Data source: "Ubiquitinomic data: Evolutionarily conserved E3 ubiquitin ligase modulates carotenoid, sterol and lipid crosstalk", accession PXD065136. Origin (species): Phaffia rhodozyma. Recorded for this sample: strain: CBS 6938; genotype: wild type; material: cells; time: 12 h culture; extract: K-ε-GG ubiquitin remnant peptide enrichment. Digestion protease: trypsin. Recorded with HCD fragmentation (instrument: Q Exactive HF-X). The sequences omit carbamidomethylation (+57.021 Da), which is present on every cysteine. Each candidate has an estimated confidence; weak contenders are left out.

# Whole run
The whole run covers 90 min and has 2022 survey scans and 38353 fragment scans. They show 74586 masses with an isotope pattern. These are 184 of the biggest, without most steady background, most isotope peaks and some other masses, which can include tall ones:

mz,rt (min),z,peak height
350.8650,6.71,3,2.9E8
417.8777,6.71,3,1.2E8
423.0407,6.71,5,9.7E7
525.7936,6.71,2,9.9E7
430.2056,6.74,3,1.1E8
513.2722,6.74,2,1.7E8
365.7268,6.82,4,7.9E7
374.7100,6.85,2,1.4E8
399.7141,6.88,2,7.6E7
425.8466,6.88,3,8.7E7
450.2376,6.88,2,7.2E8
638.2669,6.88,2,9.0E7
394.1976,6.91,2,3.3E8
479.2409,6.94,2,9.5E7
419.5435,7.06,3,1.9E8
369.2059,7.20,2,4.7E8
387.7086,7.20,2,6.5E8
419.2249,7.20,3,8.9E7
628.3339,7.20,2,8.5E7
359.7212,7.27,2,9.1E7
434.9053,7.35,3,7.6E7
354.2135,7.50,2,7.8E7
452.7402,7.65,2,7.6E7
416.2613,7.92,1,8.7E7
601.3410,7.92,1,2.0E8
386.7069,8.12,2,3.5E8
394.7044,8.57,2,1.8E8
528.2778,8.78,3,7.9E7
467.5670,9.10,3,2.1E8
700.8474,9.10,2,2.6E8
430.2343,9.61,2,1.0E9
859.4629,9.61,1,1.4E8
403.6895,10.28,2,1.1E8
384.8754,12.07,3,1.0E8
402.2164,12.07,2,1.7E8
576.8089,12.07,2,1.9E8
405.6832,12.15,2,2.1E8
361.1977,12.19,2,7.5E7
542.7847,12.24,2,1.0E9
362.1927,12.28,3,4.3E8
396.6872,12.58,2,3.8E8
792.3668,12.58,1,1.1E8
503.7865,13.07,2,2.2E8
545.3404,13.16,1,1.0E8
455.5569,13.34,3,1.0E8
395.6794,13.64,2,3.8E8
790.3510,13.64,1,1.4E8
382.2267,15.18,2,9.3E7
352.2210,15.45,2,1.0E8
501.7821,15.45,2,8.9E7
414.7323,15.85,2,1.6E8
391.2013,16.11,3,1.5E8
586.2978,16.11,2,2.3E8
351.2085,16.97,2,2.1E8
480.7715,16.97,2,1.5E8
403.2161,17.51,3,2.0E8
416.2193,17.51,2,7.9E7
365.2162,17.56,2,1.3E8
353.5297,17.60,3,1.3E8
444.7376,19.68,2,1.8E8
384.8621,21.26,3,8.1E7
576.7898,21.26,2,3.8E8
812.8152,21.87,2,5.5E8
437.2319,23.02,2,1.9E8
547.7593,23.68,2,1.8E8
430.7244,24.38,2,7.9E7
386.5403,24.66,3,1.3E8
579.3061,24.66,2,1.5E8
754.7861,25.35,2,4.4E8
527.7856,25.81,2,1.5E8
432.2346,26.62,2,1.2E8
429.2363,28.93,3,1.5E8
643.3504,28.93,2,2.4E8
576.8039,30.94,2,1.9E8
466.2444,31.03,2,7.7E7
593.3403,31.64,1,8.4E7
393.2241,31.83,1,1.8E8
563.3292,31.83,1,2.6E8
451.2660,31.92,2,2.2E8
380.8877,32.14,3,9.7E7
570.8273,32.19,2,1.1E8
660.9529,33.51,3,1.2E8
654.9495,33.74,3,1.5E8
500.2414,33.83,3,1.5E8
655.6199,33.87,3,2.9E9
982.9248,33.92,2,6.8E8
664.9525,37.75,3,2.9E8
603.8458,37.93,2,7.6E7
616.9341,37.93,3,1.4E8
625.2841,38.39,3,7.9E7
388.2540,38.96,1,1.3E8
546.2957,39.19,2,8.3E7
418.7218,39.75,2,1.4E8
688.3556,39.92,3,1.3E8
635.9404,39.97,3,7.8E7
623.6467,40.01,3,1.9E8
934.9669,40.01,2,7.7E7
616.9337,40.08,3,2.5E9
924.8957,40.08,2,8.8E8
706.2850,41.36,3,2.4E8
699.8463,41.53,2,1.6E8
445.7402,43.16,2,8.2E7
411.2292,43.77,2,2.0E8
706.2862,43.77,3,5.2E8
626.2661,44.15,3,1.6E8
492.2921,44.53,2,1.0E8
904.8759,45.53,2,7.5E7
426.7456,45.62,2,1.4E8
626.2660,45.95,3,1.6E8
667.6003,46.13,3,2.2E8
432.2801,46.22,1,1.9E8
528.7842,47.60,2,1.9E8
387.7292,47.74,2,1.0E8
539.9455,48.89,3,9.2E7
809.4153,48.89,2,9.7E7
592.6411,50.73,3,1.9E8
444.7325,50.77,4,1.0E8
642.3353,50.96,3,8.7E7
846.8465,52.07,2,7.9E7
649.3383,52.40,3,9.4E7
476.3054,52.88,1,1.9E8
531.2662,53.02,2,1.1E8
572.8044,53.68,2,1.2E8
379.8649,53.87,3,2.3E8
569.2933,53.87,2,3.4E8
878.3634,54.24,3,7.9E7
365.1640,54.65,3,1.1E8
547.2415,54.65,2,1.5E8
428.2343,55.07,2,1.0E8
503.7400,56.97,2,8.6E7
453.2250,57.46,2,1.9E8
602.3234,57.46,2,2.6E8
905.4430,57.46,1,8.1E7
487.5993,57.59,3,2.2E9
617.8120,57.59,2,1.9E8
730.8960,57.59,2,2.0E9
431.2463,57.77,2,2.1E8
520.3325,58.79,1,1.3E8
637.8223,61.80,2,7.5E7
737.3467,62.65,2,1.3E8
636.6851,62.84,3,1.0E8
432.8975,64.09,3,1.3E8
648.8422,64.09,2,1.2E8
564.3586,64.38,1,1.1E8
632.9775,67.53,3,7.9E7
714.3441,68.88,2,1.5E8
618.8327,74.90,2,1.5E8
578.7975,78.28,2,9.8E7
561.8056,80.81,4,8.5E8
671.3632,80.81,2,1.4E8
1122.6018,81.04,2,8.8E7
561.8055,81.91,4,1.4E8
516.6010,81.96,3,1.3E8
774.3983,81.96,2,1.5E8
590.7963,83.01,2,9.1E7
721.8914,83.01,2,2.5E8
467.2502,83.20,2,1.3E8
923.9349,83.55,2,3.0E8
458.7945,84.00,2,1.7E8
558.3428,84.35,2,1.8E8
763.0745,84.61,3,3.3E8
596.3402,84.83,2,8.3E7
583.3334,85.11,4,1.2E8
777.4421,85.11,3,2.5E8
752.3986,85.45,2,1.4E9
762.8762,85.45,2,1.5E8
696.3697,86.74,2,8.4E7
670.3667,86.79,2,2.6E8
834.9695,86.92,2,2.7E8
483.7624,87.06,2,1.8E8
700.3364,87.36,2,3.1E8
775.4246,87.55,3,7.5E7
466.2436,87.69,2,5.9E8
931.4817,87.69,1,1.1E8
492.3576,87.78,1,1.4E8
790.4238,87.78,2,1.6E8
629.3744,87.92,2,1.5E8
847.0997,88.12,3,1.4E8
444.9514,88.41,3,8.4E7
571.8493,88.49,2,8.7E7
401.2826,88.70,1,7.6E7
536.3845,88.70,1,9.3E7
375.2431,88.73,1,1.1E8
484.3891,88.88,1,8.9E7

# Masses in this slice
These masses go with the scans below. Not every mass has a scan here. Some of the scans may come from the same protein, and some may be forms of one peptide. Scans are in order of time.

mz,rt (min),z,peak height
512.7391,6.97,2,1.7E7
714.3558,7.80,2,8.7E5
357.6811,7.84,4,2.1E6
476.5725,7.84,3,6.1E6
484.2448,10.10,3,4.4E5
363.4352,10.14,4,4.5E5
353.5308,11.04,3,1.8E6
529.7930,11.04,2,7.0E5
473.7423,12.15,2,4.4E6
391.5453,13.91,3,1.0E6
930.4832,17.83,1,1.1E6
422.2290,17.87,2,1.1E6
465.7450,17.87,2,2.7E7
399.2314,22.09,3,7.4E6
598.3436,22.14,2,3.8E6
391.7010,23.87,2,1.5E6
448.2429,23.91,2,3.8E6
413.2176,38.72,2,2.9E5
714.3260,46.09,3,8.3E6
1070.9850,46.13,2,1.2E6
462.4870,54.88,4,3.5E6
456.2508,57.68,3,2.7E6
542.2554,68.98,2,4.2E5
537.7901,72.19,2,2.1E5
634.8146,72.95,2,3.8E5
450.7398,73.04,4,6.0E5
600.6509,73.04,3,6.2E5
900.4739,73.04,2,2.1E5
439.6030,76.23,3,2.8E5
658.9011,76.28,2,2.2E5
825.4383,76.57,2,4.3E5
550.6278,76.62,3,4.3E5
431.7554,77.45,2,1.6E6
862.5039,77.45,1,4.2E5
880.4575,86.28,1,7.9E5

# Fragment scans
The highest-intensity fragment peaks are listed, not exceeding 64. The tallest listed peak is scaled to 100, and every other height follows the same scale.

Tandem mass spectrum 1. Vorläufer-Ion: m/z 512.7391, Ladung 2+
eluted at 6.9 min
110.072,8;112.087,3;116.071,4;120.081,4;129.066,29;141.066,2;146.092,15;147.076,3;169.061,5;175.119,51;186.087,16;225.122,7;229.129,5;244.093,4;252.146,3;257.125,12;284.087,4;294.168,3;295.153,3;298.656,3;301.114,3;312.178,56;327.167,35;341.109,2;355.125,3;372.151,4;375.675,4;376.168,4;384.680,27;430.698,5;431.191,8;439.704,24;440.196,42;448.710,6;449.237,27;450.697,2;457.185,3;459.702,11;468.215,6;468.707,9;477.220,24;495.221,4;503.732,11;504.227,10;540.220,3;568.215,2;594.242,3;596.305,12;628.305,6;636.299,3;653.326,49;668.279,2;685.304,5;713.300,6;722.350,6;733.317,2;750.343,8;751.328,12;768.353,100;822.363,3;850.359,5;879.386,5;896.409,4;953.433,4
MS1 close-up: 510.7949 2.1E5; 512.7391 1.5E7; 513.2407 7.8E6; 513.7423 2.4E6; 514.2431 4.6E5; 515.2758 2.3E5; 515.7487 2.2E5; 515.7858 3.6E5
Suggested sequence: AGQN(+0.98)GFHHR
Chance of being right: 99%
Marked peaks: y1 (175.119); y2 (312.178); y3 (449.237); y4 (596.305); y4(2+) (298.656); y5 (653.326); y5(2+) (327.167); y6 (768.353); y6(2+) (384.680); y7 (896.409); y7(2+) (448.710); y8 (953.433); y8(2+) (477.220); b2 (129.066); b3 (257.125); b4 (372.151); b7 (713.300); b8 (850.359); y2-H2O (294.168); y2-NH3 (295.153); y5-NH3 (636.299); y6-NH3 (751.328); y6-NH3(2+) (376.168); y7-NH3 (879.386); y7-NH3(2+) (440.196); y8-NH3(2+) (468.707); b4-NH3 (355.125); a3 (229.129); a7 (685.304); a8 (822.363); prec-H2O(2+) (503.732); prec-NH3(2+) (504.227); int(GQ) (186.087); int(QN(+0.98)) (244.093); int(GQN(+0.98)) (301.114); int(N(+0.98)GFH) (457.185); immonium H (110.072); immonium R-NH3 (112.087); immonium F (120.081)

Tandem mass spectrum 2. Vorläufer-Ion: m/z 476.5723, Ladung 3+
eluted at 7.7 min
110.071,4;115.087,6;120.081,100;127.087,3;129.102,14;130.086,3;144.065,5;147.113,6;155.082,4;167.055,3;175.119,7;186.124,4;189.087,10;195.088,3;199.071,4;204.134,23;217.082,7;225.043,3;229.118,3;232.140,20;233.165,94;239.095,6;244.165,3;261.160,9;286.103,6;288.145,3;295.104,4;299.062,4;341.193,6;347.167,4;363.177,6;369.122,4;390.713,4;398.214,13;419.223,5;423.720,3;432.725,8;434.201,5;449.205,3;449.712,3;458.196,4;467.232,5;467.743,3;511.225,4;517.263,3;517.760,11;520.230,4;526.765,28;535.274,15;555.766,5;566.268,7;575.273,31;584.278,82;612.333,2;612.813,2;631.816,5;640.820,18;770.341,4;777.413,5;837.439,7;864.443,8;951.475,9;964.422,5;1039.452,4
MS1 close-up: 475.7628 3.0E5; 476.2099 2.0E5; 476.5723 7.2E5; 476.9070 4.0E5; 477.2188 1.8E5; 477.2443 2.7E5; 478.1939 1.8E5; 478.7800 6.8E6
Suggested sequence: FIDTSSK(+114.04)HGHGK
Chance of being right: 99%
Marked peaks: y1 (147.113); y2 (204.134); y3 (341.193); y4 (398.214); y5 (535.274); y6 (777.413); y7 (864.443); y7(2+) (432.725); y8 (951.475); y9(2+) (526.765); y10(2+) (584.278); y11(2+) (640.820); b2 (261.160); y1-H2O (129.102); y1-NH3 (130.086); y2-H2O (186.124); y7-H2O(2+) (423.720); y8-H2O(2+) (467.232); y9-H2O(2+) (517.760); y10-H2O(2+) (575.273); y11-H2O(2+) (631.816); a2 (233.165); int(TS) (189.087); int(HG) (195.088); int(DT-H2O) (199.071); int(DT) (217.082); int(ID) (229.118); immonium H (110.071); immonium F (120.081)

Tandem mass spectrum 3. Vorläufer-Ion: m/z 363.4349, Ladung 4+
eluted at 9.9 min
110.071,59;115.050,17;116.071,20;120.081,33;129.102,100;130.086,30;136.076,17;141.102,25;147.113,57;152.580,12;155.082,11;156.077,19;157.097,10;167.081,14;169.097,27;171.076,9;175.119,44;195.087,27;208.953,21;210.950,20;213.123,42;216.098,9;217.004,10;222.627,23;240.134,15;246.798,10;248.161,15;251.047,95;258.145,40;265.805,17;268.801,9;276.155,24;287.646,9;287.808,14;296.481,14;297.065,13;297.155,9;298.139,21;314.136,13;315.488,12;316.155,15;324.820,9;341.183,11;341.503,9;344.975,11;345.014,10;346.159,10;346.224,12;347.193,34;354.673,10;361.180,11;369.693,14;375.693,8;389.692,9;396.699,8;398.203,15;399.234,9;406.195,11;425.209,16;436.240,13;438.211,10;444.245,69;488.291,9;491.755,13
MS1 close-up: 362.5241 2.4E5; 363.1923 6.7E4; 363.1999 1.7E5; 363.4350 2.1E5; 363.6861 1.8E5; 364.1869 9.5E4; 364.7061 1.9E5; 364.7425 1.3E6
Suggested sequence: HGHGK(+114.04)FQTPAEK
Chance of being right: 99%
Marked peaks: y1 (147.113); y2 (276.155); y3 (347.193); y4 (444.245); y4(2+) (222.627); b2 (195.087); b5(2+) (316.155); b6(2+) (389.692); y1-H2O (129.102); y1-NH3 (130.086); y2-H2O (258.145); b3-H2O (314.136); int(PAE) (298.139); int(QTPA) (398.203); immonium H (110.071); immonium F (120.081)

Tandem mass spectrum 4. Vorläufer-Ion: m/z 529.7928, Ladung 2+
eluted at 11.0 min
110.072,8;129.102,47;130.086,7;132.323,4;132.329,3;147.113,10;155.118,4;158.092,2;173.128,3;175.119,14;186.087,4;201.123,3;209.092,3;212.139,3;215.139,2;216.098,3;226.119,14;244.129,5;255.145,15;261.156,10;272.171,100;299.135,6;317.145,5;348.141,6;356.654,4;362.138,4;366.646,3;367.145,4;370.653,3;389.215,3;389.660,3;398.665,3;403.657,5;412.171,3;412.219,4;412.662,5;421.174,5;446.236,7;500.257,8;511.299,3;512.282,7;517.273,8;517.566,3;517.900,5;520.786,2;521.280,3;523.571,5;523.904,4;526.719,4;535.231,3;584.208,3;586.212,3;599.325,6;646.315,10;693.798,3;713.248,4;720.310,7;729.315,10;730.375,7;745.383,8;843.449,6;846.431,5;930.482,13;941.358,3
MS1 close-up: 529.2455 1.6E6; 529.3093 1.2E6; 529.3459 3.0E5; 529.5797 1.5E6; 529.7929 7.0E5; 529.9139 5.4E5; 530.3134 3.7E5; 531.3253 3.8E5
Suggested sequence: KSLMVHTSR
Chance of being right: 90%
Marked peaks: y1 (175.119); y4 (500.257); y5 (599.325); y7 (843.449); y8 (930.482); y1-NH3 (158.092); prec-H2O(2+) (520.786); prec-NH3(2+) (521.280); immonium H (110.072)

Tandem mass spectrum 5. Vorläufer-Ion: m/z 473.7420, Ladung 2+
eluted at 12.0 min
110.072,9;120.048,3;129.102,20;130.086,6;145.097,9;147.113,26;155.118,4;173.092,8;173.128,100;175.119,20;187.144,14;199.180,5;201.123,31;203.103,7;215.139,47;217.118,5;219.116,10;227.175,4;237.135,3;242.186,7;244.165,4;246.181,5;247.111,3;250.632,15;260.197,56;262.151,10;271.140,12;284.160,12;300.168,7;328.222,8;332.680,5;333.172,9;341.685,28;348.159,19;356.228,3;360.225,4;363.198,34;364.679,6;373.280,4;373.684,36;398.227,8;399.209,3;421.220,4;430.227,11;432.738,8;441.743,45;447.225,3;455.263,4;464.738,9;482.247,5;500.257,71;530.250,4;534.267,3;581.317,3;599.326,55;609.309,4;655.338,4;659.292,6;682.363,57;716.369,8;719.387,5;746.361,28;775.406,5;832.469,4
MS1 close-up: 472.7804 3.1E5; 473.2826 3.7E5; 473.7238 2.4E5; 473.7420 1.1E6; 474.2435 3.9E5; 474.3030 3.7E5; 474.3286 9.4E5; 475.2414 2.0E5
Against scan 4, the neutral mass is about 112.10 Da lighter. The peaks in common include that scan's y1, y4 and y5.
Suggested sequence: SLM(+15.99)VHTSR
Chance of being right: 99%
Marked peaks: y1 (175.119); y2 (262.151); y3 (363.198); y4 (500.257); y4(2+) (250.632); y5 (599.326); y5(2+) (300.168); y6 (746.361); y6(2+) (373.684); y7(2+) (430.227); b2 (201.123); b3 (348.159); b4 (447.225); y4-H2O (482.247); y5-H2O (581.317); y6-CH4SO (682.363); y6-CH4SO(2+) (341.685); y6-H2O(2+) (364.679); y7-CH4SO(2+) (398.227); y7-H2O(2+) (421.220); b3-CH4SO (284.160); a2 (173.128); prec-CH4SO(2+) (441.743); prec-H2O(2+) (464.738); int(M(+15.99)V-CO) (219.116); int(VH) (237.135); int(M(+15.99)V) (247.111); immonium H (110.072)

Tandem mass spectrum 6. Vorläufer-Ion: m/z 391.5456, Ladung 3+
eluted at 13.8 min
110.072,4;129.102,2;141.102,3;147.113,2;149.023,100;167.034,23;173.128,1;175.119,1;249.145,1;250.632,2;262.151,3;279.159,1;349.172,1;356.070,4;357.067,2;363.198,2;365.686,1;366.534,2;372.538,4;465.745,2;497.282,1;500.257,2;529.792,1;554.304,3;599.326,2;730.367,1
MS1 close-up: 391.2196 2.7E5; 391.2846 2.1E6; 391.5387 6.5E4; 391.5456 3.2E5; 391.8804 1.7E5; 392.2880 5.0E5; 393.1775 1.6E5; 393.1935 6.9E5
Relative to scan 4, this peptide measures about 114.04 Da heavier. Recurring here: scan 4's y1, y4 and y5.
Suggested sequence: K(+114.04)SLMVHTSR
Chance of being right: 90%
Marked peaks: y1 (175.119); y2 (262.151); y3 (363.198); y4 (500.257); y4(2+) (250.632); y5 (599.326); y6 (730.367); y6(2+) (365.686); y8(2+) (465.745); immonium H (110.072)

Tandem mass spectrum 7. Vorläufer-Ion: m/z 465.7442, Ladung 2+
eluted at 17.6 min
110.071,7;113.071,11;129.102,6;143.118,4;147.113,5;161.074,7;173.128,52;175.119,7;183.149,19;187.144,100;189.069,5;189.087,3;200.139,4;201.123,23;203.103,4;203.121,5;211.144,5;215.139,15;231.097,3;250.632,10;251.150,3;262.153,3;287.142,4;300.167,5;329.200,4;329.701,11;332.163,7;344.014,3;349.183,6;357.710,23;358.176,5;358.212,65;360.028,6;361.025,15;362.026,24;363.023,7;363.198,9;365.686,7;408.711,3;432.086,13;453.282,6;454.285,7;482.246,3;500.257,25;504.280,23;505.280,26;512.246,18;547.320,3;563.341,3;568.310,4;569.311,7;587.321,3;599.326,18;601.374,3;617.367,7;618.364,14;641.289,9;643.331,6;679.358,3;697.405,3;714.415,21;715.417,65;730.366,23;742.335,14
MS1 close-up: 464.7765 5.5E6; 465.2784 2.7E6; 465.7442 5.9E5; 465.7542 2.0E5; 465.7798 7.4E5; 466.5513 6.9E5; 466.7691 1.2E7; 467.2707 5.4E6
Compared with scan 5, this peptide measures about 16.00 Da lighter. Recurring here: scan 5's b2, y1, y2, y3, y4, y4(2+), y5 and y5(2+). Moved by the same mass, divided by the ion's charge: that scan's b3 to 332.163, y6 to 730.366, y6(2+) to 365.686.
Suggested sequence: SLMVHTSR
Chance of being right: 99%
Marked peaks: y1 (175.119); y2 (262.153); y3 (363.198); y4 (500.257); y4(2+) (250.632); y5 (599.326); y5(2+) (300.167); y6 (730.366); y6(2+) (365.686); b2 (201.123); b3 (332.163); y4-H2O (482.246); a2 (173.128); immonium H (110.071)
Further peaks fit a co-eluting peptide: GMTEYSSR [z=2] - b2 (189.069); y3 (349.183); y4 (512.246); y5 (641.289); y6 (742.335)

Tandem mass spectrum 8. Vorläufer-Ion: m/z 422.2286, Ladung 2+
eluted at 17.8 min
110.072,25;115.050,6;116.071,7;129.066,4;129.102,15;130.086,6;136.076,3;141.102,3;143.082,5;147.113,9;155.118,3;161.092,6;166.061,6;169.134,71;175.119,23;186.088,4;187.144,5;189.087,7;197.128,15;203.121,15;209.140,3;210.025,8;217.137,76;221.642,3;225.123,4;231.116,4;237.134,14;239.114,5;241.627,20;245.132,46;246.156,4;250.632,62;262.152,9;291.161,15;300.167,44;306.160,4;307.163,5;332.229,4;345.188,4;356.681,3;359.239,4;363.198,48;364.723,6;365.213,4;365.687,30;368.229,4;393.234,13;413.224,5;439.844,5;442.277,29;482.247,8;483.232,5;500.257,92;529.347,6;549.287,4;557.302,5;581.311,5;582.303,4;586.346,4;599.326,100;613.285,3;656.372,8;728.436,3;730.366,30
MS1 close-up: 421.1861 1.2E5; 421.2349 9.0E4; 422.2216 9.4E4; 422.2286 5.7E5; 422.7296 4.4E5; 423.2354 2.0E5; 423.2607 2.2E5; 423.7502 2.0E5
Against scan 7, the neutral mass is about 87.03 Da lighter. The two peak together, so the shorter may have broken off the longer in the ion source. Shared peaks include scan 7's y2, y3, y4, y4(2+), y5, y5(2+), y6 and y6(2+). Moved by the same mass: that scan's b3 to 245.132 (b2 here).
Suggested sequence: LMVHTSR
Chance of being right: 99%
Marked peaks: y1 (175.119); y2 (262.152); y3 (363.198); y4 (500.257); y4(2+) (250.632); y5 (599.326); y5(2+) (300.167); y6 (730.366); y6(2+) (365.687); b2 (245.132); b5 (582.303); y3-H2O (345.188); y4-H2O (482.247); y4-NH3 (483.232); y4-H2O(2+) (241.627); y5-H2O (581.311); y5-H2O(2+) (291.161); y6-H2O(2+) (356.681); a2 (217.137); prec-H2O(2+) (413.224); int(TS-CO) (161.092); int(TS) (189.087); int(MV-CO) (203.121); int(VH-CO) (209.140); int(MV) (231.116); int(VH) (237.134); int(HT) (239.114); immonium H (110.072)

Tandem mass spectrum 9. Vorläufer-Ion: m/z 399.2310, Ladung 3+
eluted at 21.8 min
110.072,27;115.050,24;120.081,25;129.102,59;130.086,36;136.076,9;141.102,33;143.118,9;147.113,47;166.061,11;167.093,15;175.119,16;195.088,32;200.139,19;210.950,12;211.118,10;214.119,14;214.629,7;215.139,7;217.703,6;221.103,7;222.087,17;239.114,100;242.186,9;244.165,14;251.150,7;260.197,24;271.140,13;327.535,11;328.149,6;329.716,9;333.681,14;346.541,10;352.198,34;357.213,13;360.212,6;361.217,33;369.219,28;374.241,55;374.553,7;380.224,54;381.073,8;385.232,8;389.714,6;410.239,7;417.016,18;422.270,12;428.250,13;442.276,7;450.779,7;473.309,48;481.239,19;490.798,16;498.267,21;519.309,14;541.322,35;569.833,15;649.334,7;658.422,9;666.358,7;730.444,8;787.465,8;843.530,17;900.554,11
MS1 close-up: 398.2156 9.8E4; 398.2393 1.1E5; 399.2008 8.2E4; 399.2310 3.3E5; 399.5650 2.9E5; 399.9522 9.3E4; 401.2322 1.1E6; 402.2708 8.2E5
Suggested sequence: THLEK(+114.04)VNLK
Chance of being right: 99%
Marked peaks: y1 (147.113); y2 (260.197); y3 (374.241); y4 (473.309); b2 (239.114); b3 (352.198); b4 (481.239); y1-H2O (129.102); y1-NH3 (130.086); y2-H2O (242.186); y3-NH3 (357.213); b2-H2O (221.103); a2 (211.118); immonium H (110.072)

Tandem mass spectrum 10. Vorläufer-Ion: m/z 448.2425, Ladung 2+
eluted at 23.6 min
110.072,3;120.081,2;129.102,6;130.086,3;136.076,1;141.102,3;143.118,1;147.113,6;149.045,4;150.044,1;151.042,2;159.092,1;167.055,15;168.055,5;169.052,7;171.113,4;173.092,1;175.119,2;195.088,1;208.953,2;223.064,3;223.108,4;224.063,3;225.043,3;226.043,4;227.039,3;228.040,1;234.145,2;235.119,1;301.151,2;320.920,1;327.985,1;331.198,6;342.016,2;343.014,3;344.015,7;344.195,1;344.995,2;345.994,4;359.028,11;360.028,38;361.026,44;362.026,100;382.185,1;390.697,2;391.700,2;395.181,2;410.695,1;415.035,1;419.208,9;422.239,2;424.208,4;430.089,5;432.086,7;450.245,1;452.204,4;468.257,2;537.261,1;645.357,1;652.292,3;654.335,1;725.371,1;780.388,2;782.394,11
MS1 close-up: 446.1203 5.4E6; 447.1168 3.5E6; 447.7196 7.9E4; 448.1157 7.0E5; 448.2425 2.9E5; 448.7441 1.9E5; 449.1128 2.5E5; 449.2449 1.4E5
Suggested sequence: IGAWHPSK
Chance of being right: 90%
Marked peaks: y1 (147.113); y2 (234.145); y3 (331.198); y4 (468.257); y5 (654.335); y6 (725.371); y7 (782.394); y7(2+) (391.700); b2 (171.113); y1-H2O (129.102); y1-NH3 (130.086); y4-H2O (450.245); a2 (143.118); immonium H (110.072); immonium W (159.092)

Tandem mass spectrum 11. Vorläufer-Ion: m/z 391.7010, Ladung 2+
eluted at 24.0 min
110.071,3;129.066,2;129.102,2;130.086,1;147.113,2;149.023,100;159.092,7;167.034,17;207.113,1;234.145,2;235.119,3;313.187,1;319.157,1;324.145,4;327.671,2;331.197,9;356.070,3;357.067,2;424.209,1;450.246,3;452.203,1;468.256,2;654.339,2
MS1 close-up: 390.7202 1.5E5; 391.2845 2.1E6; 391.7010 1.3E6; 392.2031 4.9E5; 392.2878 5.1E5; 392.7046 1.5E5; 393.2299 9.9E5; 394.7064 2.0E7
Compared with scan 10, the neutral mass is about 113.08 Da lighter. The peaks in common include scan 10's y1, y2, y3, y4 and y5.
Suggested sequence: GAWHPSK
Chance of being right: 99%
Marked peaks: y1 (147.113); y2 (234.145); y3 (331.197); y4 (468.256); y5 (654.339); y5(2+) (327.671); b2 (129.066); b4 (452.203); y1-H2O (129.102); y1-NH3 (130.086); y3-H2O (313.187); y4-H2O (450.246); y5-NH3(2+) (319.157); a4 (424.209); immonium H (110.071); immonium W (159.092)

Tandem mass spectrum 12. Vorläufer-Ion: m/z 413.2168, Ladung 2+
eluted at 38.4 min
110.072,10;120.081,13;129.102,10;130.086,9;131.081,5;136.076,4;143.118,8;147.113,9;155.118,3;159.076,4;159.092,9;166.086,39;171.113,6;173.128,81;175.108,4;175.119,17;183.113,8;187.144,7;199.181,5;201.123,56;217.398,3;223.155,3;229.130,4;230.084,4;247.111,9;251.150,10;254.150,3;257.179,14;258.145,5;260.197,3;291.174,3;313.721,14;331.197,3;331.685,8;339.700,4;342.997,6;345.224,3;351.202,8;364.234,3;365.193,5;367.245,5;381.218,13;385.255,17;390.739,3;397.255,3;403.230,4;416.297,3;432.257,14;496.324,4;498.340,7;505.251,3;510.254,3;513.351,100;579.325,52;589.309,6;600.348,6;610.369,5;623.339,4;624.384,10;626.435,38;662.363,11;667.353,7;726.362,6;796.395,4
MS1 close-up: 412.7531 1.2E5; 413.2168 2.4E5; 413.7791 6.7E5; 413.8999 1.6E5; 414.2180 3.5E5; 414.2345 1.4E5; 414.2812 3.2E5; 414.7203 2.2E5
Suggested sequence: VM(+15.99)FSVAR
Chance of being right: 99%
Marked peaks: y1 (175.119); y3 (345.224); y4 (432.257); y5 (579.325); y6 (726.362); b2 (247.111); y2-NH3 (229.130); y6-CH4SO (662.363); b2-CH4SO (183.113); prec-CH4SO(2+) (381.218); immonium F (120.081)

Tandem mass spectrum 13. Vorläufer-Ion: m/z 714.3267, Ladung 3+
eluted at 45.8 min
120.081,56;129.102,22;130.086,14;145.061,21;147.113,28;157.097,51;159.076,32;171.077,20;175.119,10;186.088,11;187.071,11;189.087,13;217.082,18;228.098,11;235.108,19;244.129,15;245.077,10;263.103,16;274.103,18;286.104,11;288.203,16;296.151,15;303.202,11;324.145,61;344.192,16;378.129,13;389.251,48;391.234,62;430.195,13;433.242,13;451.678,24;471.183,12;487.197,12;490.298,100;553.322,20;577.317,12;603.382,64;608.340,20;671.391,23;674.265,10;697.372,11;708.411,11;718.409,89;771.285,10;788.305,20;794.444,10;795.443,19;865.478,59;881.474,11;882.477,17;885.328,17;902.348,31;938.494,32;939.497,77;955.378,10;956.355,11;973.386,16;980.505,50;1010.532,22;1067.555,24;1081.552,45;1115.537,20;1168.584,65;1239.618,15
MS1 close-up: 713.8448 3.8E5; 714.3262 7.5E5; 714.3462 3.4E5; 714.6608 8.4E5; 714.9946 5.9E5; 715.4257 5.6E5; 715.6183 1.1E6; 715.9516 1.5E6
Suggested sequence: VGSGEDENNASTDFDITK(+114.04)K
Chance of being right: 99%
Marked peaks: y1 (147.113); y2 (389.251); y3 (490.298); y4 (603.382); y5 (718.409); y6 (865.478); y6(2+) (433.242); y7 (980.505); y8 (1081.552); y9 (1168.584); y10 (1239.618); b2 (157.097); b3 (244.129); b5 (430.195); b7 (674.265); b8 (788.305); b9 (902.348); b10 (973.386); y1-NH3 (130.086); b8-NH3 (771.285); b9-NH3 (885.328); b10-H2O (955.378); b10-NH3 (956.355); a2 (129.102); int(GS) (145.061); int(AS) (159.076); int(ST-H2O) (171.077); int(NA) (186.088); int(GE) (187.071); int(ST) (189.087); int(TD) (217.082); int(DF-CO) (235.108); int(ED) (245.077); int(DF) (263.103); int(SGE) (274.103); int(TK(+114.04)) (344.192); int(DFD) (378.129); immonium F (120.081)

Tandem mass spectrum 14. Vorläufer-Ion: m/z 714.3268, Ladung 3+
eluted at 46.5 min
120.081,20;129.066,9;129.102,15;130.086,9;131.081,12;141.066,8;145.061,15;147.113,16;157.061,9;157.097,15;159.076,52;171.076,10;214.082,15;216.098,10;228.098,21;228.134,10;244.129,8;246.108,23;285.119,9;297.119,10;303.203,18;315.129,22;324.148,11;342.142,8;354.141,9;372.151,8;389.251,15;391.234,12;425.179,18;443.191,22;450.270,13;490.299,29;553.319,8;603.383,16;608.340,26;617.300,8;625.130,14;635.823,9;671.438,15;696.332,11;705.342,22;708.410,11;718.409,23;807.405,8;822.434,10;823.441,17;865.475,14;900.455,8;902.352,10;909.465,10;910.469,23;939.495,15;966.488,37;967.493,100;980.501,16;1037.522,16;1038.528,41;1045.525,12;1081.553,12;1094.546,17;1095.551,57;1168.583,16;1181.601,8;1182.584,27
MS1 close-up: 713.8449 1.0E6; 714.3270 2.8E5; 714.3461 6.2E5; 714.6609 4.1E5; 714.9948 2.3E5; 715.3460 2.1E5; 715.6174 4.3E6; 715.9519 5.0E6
The same precursor as scan 13. The peaks in common include scan 13's y2, y3, y4, y5, y6, y7, y8 and y9.
Suggested sequence: VGSGEDENNASTDFDITK(+114.04)K
Chance of being right: 99%
Marked peaks: y1 (147.113); y2 (389.251); y3 (490.299); y4 (603.383); y5 (718.409); y6 (865.475); y7 (980.501); y8 (1081.553); y9 (1168.583); b2 (157.097); b3 (244.129); b9 (902.352); y1-NH3 (130.086); a2 (129.102); immonium F (120.081)

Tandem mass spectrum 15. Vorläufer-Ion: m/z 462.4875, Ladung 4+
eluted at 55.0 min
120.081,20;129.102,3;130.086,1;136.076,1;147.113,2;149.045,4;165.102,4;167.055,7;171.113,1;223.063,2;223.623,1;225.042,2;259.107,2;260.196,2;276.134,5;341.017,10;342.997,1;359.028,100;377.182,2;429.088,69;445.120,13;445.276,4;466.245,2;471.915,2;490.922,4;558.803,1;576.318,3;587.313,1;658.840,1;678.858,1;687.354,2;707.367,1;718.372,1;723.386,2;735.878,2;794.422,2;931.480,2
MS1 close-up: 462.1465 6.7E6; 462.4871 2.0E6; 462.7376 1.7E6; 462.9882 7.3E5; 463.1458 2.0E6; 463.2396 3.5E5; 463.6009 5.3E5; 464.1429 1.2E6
Suggested sequence: FQTPAEK(+114.04)HAFMGQLK
Chance of being right: 99%
Marked peaks: y1 (147.113); y2 (260.196); y4 (445.276); y5 (576.318); y6 (723.386); y7 (794.422); y8 (931.480); y8(2+) (466.245); y9(2+) (587.313); y11(2+) (687.354); y12(2+) (735.878); y12(3+) (490.922); b2 (276.134); b3 (377.182); y1-H2O (129.102); y1-NH3 (130.086); b2-NH3 (259.107); immonium F (120.081)

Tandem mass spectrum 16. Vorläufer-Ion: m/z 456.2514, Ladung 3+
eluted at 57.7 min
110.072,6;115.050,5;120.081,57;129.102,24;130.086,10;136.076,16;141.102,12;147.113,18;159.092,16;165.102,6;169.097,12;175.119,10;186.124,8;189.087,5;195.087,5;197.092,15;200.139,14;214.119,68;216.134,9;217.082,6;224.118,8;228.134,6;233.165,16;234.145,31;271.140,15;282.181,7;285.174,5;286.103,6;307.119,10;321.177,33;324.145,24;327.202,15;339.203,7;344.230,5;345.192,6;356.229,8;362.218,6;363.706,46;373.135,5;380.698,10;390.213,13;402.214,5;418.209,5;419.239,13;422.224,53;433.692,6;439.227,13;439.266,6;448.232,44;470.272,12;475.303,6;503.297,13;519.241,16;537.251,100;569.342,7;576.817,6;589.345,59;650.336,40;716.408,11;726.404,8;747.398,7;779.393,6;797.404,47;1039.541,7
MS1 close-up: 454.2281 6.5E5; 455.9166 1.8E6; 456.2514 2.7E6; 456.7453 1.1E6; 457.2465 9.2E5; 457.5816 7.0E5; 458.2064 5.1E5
Suggested sequence: VNLK(+114.04)FIDTSSK at M+1
Chance of being right: 99%
Marked peaks: y1 (147.113); y2 (234.145); y3 (321.177); y4 (422.224); y5 (537.251); y6 (650.336); y7 (797.404); y8 (1039.541); y9(2+) (576.817); b2 (214.119); b3 (327.202); b4 (569.342); b4(2+) (285.174); b5 (716.408); y1-H2O (129.102); y1-NH3 (130.086); y2-H2O (216.134); y5-H2O (519.241); y7-H2O (779.393); b2-NH3 (197.092); a2 (186.124); int(TS) (189.087); int(NL-CO) (200.139); int(DT) (217.082); int(NL) (228.134); int(LK(+114.04)) (356.229); int(K(+114.04)F-CO) (362.218); int(K(+114.04)F) (390.213); int(NLK(+114.04)) (470.272); int(LK(+114.04)F) (503.297); immonium F (120.081)

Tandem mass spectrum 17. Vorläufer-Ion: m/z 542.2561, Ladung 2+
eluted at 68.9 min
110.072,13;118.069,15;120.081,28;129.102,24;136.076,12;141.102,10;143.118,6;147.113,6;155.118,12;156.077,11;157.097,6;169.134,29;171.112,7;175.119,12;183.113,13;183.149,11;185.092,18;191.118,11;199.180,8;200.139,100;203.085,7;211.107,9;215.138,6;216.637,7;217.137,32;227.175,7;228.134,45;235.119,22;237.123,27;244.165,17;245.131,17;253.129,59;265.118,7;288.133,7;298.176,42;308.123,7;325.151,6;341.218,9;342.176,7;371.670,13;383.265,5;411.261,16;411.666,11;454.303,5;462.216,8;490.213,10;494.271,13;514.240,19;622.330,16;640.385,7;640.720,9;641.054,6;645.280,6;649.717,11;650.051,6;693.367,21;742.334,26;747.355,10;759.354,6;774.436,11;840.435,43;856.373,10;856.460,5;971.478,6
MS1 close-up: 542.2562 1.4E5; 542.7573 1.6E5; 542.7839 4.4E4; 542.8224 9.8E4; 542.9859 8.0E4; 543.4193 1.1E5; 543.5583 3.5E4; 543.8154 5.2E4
Suggested sequence: NINPMGGFPH
Chance of being right: 99%
Marked peaks: y1 (156.077); y2 (253.129); y5 (514.240); y6 (645.280); y7 (742.334); y7(2+) (371.670); y8 (856.373); b2 (228.134); b3 (342.176); y2-H2O (235.119); b2-NH3 (211.107); b3-NH3 (325.151); a2 (200.139); int(PMGGF) (490.213); immonium H (110.072); immonium F (120.081)

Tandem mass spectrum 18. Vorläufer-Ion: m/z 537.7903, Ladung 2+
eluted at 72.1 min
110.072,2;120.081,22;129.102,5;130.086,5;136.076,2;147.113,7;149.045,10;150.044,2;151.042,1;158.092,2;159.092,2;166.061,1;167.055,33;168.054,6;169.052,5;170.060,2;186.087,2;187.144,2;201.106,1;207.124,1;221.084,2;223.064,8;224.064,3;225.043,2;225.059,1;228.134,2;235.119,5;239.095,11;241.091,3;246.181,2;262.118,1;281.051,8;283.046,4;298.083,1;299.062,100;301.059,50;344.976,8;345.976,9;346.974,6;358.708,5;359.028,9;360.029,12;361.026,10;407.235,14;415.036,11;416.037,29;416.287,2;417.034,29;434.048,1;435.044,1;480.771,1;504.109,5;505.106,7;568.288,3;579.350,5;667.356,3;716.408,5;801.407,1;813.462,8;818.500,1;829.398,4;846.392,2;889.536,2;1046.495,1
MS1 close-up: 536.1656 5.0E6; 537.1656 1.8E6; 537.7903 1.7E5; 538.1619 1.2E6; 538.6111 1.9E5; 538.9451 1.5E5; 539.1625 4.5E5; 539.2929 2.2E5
Suggested sequence: GGFPHYGLVK
Chance of being right: 95%
Marked peaks: y1 (147.113); y2 (246.181); y4 (416.287); y5 (579.350); y6 (716.408); y6(2+) (358.708); y7 (813.462); y7(2+) (407.235); y8(2+) (480.771); b3 (262.118); b8 (829.398); y1-H2O (129.102); y1-NH3 (130.086); a8 (801.407); immonium H (110.072); immonium F (120.081); immonium Y (136.076)

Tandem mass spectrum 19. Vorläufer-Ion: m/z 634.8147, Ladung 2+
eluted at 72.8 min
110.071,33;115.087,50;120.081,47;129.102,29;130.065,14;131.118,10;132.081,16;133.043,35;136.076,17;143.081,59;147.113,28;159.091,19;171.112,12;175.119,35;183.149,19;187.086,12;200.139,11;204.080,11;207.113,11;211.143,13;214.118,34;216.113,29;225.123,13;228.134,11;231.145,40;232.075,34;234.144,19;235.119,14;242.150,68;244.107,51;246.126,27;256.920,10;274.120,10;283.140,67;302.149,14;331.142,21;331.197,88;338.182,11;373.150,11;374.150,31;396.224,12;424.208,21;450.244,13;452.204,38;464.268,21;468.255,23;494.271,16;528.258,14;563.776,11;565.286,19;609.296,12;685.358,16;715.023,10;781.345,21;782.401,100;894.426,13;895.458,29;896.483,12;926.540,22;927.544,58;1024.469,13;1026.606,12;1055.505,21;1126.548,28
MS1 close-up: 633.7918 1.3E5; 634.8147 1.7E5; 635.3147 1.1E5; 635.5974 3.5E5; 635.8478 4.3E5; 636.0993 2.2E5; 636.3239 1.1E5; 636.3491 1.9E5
Against scan 10, this peptide measures about 373.14 Da heavier. Shared peaks include scan 10's y1, y2, y3, y4 and y7.
Suggested sequence: (+43.01)-VACIGAWHPSK
Chance of being right: 85%
Marked peaks: y1 (147.113); y2 (234.144); y3 (331.197); y4 (468.255); y7 (782.401); y9 (1055.505); y9(2+) (528.258); y10 (1126.548); y10(2+) (563.776); b1 (143.081); b2 (214.118); b3 (374.150); y1-H2O (129.102); y4-H2O (450.244); a1 (115.087); int(IGA) (242.150); int(CIG) (331.142); int(GAWH) (452.204); immonium H (110.071); immonium C(cam) (133.043); immonium W (159.091)

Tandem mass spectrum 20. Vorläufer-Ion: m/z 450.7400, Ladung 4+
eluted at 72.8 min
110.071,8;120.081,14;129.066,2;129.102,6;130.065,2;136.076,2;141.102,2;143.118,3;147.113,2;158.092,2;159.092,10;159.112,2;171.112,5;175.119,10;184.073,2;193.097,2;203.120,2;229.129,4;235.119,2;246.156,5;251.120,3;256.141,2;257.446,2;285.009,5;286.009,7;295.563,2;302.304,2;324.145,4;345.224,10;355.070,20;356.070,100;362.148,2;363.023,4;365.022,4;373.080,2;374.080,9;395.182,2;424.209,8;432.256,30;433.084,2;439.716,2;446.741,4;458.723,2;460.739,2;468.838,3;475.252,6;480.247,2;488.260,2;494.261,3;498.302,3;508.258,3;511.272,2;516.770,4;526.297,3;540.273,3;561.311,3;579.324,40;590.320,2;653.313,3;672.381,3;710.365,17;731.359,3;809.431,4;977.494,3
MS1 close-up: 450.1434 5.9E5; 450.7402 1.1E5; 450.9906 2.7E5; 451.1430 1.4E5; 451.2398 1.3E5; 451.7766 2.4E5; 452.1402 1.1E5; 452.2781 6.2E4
Compared with scan 12, this peptide measures about 974.51 Da heavier. Recurring here: that scan's y1, y3, y4 and y5.
Suggested sequence: IGAWHPSK(+114.04)VMFSVAR
Chance of being right: 99%
Marked peaks: y1 (175.119); y2 (246.156); y3 (345.224); y4 (432.256); y5 (579.324); y6 (710.365); y7 (809.431); b2 (171.112); y1-NH3 (158.092); y2-NH3 (229.129); y5-H2O (561.311); b7-H2O (731.359); a2 (143.118); int(AWH) (395.182); int(PSK(+114.04)V) (526.297); immonium H (110.071); immonium F (120.081); immonium W (159.092)

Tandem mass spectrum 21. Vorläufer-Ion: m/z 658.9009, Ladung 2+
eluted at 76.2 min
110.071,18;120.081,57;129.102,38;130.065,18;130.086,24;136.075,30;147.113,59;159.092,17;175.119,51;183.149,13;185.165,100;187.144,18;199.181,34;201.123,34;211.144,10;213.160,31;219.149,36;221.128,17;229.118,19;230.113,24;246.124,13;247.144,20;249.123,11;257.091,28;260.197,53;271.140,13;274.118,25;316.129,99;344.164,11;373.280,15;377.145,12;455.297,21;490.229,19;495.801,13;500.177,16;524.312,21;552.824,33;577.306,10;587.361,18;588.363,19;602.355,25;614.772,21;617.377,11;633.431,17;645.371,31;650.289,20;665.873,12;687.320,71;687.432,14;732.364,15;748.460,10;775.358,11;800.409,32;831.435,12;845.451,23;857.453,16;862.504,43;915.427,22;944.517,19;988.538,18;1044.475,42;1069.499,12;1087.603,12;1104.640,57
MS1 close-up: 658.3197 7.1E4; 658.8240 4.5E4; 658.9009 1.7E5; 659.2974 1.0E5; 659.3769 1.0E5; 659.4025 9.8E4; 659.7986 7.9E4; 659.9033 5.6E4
Suggested sequence: LVK(+114.04)NDFLILK
Chance of being right: 99%
Marked peaks: y1 (147.113); y2 (260.197); y3 (373.280); y5 (633.431); y6 (748.460); y7 (862.504); y8 (1104.640); y8(2+) (552.824); y9(2+) (602.355); b2 (213.160); b3 (455.297); b6 (831.435); b7 (944.517); y1-H2O (129.102); y1-NH3 (130.086); a2 (185.165); int(NDF) (377.145); int(NDFL) (490.229); immonium F (120.081)

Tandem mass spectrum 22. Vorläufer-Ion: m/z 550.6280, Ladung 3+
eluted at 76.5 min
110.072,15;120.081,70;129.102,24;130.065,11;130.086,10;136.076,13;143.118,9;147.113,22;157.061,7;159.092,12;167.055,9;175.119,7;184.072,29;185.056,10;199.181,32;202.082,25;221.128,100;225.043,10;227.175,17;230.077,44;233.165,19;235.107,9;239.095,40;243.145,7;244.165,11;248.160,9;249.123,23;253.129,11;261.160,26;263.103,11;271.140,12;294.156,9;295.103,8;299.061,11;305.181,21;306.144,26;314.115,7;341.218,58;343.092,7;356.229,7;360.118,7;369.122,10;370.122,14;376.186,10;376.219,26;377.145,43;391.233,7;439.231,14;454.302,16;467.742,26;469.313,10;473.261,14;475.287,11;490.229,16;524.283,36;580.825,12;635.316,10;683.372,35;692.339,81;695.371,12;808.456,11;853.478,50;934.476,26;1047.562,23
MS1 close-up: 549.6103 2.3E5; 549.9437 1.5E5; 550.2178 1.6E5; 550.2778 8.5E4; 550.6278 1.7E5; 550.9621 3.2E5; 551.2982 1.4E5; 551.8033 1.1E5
Suggested sequence: NDFLILK(+114.04)GCVAGTK
Chance of being right: 99%
Marked peaks: y1 (147.113); y2 (248.160); y3 (305.181); y4 (376.219); y5 (475.287); y6 (635.316); y7 (692.339); y8 (934.476); y8(2+) (467.742); y9 (1047.562); y9(2+) (524.283); y10(2+) (580.825); b2 (230.077); b3 (377.145); b4 (490.229); y1-H2O (129.102); y1-NH3 (130.086); b3-NH3 (360.118); a2 (202.082); int(DFL) (376.186); int(ILK(+114.04)) (469.313); immonium F (120.081)

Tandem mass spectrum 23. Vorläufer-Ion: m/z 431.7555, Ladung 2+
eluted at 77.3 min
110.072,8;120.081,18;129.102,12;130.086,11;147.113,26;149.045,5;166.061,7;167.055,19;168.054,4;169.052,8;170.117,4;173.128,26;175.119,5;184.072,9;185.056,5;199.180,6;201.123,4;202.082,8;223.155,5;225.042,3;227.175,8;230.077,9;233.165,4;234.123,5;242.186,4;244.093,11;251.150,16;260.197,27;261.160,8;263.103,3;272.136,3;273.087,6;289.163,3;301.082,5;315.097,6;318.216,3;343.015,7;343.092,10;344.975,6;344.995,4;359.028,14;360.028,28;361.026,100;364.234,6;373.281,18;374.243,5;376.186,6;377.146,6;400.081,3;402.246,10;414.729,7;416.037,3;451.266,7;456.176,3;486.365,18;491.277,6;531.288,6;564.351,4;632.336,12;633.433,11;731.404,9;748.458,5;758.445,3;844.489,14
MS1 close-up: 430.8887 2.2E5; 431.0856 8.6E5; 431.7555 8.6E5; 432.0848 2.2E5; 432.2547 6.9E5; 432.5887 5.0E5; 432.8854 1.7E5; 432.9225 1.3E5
Against scan 21, this peptide measures about 454.29 Da lighter. The peaks in common include scan 21's y1, y2, y3, y5 and y6. Shifted by that mass: that scan's b6 to 377.146 (b3 here).
Suggested sequence: NDFLILK
Chance of being right: 99%
Marked peaks: y1 (147.113); y2 (260.197); y3 (373.281); y4 (486.365); y5 (633.433); y6 (748.458); b2 (230.077); b3 (377.146); y1-H2O (129.102); y1-NH3 (130.086); y2-H2O (242.186); a2 (202.082); int(FLI) (374.243); int(DFL) (376.186); immonium F (120.081)

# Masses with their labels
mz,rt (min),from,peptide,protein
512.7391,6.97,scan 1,AGQN(+0.98)GFHHR,60s ribosomal protein l3 (A0A0F7SSD0)
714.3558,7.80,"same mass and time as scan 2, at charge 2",FIDTSSK(+114.04)HGHGK,60s ribosomal protein l3 (A0A0F7SSD0)
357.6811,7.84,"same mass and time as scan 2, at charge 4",FIDTSSK(+114.04)HGHGK,60s ribosomal protein l3 (A0A0F7SSD0)
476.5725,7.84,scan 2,FIDTSSK(+114.04)HGHGK,60s ribosomal protein l3 (A0A0F7SSD0)
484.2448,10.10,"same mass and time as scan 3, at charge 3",HGHGK(+114.04)FQTPAEK,60s ribosomal protein l3 (A0A0F7SSD0)
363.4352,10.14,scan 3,HGHGK(+114.04)FQTPAEK,60s ribosomal protein l3 (A0A0F7SSD0)
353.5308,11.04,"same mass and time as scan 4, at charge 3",KSLMVHTSR,60s ribosomal protein l3 (A0A0F7SSD0)
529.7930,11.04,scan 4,KSLMVHTSR,60s ribosomal protein l3 (A0A0F7SSD0)
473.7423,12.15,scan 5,SLM(+15.99)VHTSR,60s ribosomal protein l3 (A0A0F7SSD0)
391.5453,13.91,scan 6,K(+114.04)SLMVHTSR,60s ribosomal protein l3 (A0A0F7SSD0)
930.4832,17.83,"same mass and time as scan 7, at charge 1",SLMVHTSR,60s ribosomal protein l3 (A0A0F7SSD0)
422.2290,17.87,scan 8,LMVHTSR,60s ribosomal protein l3 (A0A0F7SSD0)
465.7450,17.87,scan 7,SLMVHTSR,60s ribosomal protein l3 (A0A0F7SSD0)
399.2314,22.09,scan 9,THLEK(+114.04)VNLK,60s ribosomal protein l3 (A0A0F7SSD0)
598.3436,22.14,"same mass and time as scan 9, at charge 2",THLEK(+114.04)VNLK,60s ribosomal protein l3 (A0A0F7SSD0)
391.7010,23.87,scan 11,GAWHPSK,60s ribosomal protein l3 (A0A0F7SSD0)
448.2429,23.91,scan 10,IGAWHPSK,60s ribosomal protein l3 (A0A0F7SSD0)
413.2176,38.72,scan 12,VM(+15.99)FSVAR,60s ribosomal protein l3 (A0A0F7SSD0)
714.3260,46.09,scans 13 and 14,VGSGEDENNASTDFDITK(+114.04)K,60s ribosomal protein l3 (A0A0F7SSD0)
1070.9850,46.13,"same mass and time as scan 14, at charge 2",VGSGEDENNASTDFDITK(+114.04)K,60s ribosomal protein l3 (A0A0F7SSD0)
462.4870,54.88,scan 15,FQTPAEK(+114.04)HAFMGQLK,60s ribosomal protein l3 (A0A0F7SSD0)
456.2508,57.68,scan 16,VNLK(+114.04)FIDTSSK at M+1,60s ribosomal protein l3 (A0A0F7SSD0)
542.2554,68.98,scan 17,NINPMGGFPH,60s ribosomal protein l3 (A0A0F7SSD0)
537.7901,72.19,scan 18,GGFPHYGLVK,60s ribosomal protein l3 (A0A0F7SSD0)
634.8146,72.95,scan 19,(+43.01)-VACIGAWHPSK,60s ribosomal protein l3 (A0A0F7SSD0)
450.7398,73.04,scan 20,IGAWHPSK(+114.04)VMFSVAR,60s ribosomal protein l3 (A0A0F7SSD0)
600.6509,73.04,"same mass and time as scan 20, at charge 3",IGAWHPSK(+114.04)VMFSVAR,60s ribosomal protein l3 (A0A0F7SSD0)
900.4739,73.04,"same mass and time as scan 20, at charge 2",IGAWHPSK(+114.04)VMFSVAR,60s ribosomal protein l3 (A0A0F7SSD0)
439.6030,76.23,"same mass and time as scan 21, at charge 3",LVK(+114.04)NDFLILK,60s ribosomal protein l3 (A0A0F7SSD0)
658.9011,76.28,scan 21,LVK(+114.04)NDFLILK,60s ribosomal protein l3 (A0A0F7SSD0)
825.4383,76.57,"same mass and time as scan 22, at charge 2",NDFLILK(+114.04)GCVAGTK,60s ribosomal protein l3 (A0A0F7SSD0)
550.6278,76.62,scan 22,NDFLILK(+114.04)GCVAGTK,60s ribosomal protein l3 (A0A0F7SSD0)
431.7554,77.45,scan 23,NDFLILK,60s ribosomal protein l3 (A0A0F7SSD0)
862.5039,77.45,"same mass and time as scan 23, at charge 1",NDFLILK,60s ribosomal protein l3 (A0A0F7SSD0)
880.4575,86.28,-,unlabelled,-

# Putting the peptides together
- Scans 1, 2, 3, 4, 5, 6, 7, 8, 9, 10, 11, 12, 13, 14, 15, 16, 17, 18, 19, 20, 21, 22 and 23: 20 peptides of 60s ribosomal protein l3 (A0A0F7SSD0, Phaffia rhodozyma). These scans cover residues 250-276, 286-333 and 341-385 of its 388 residues.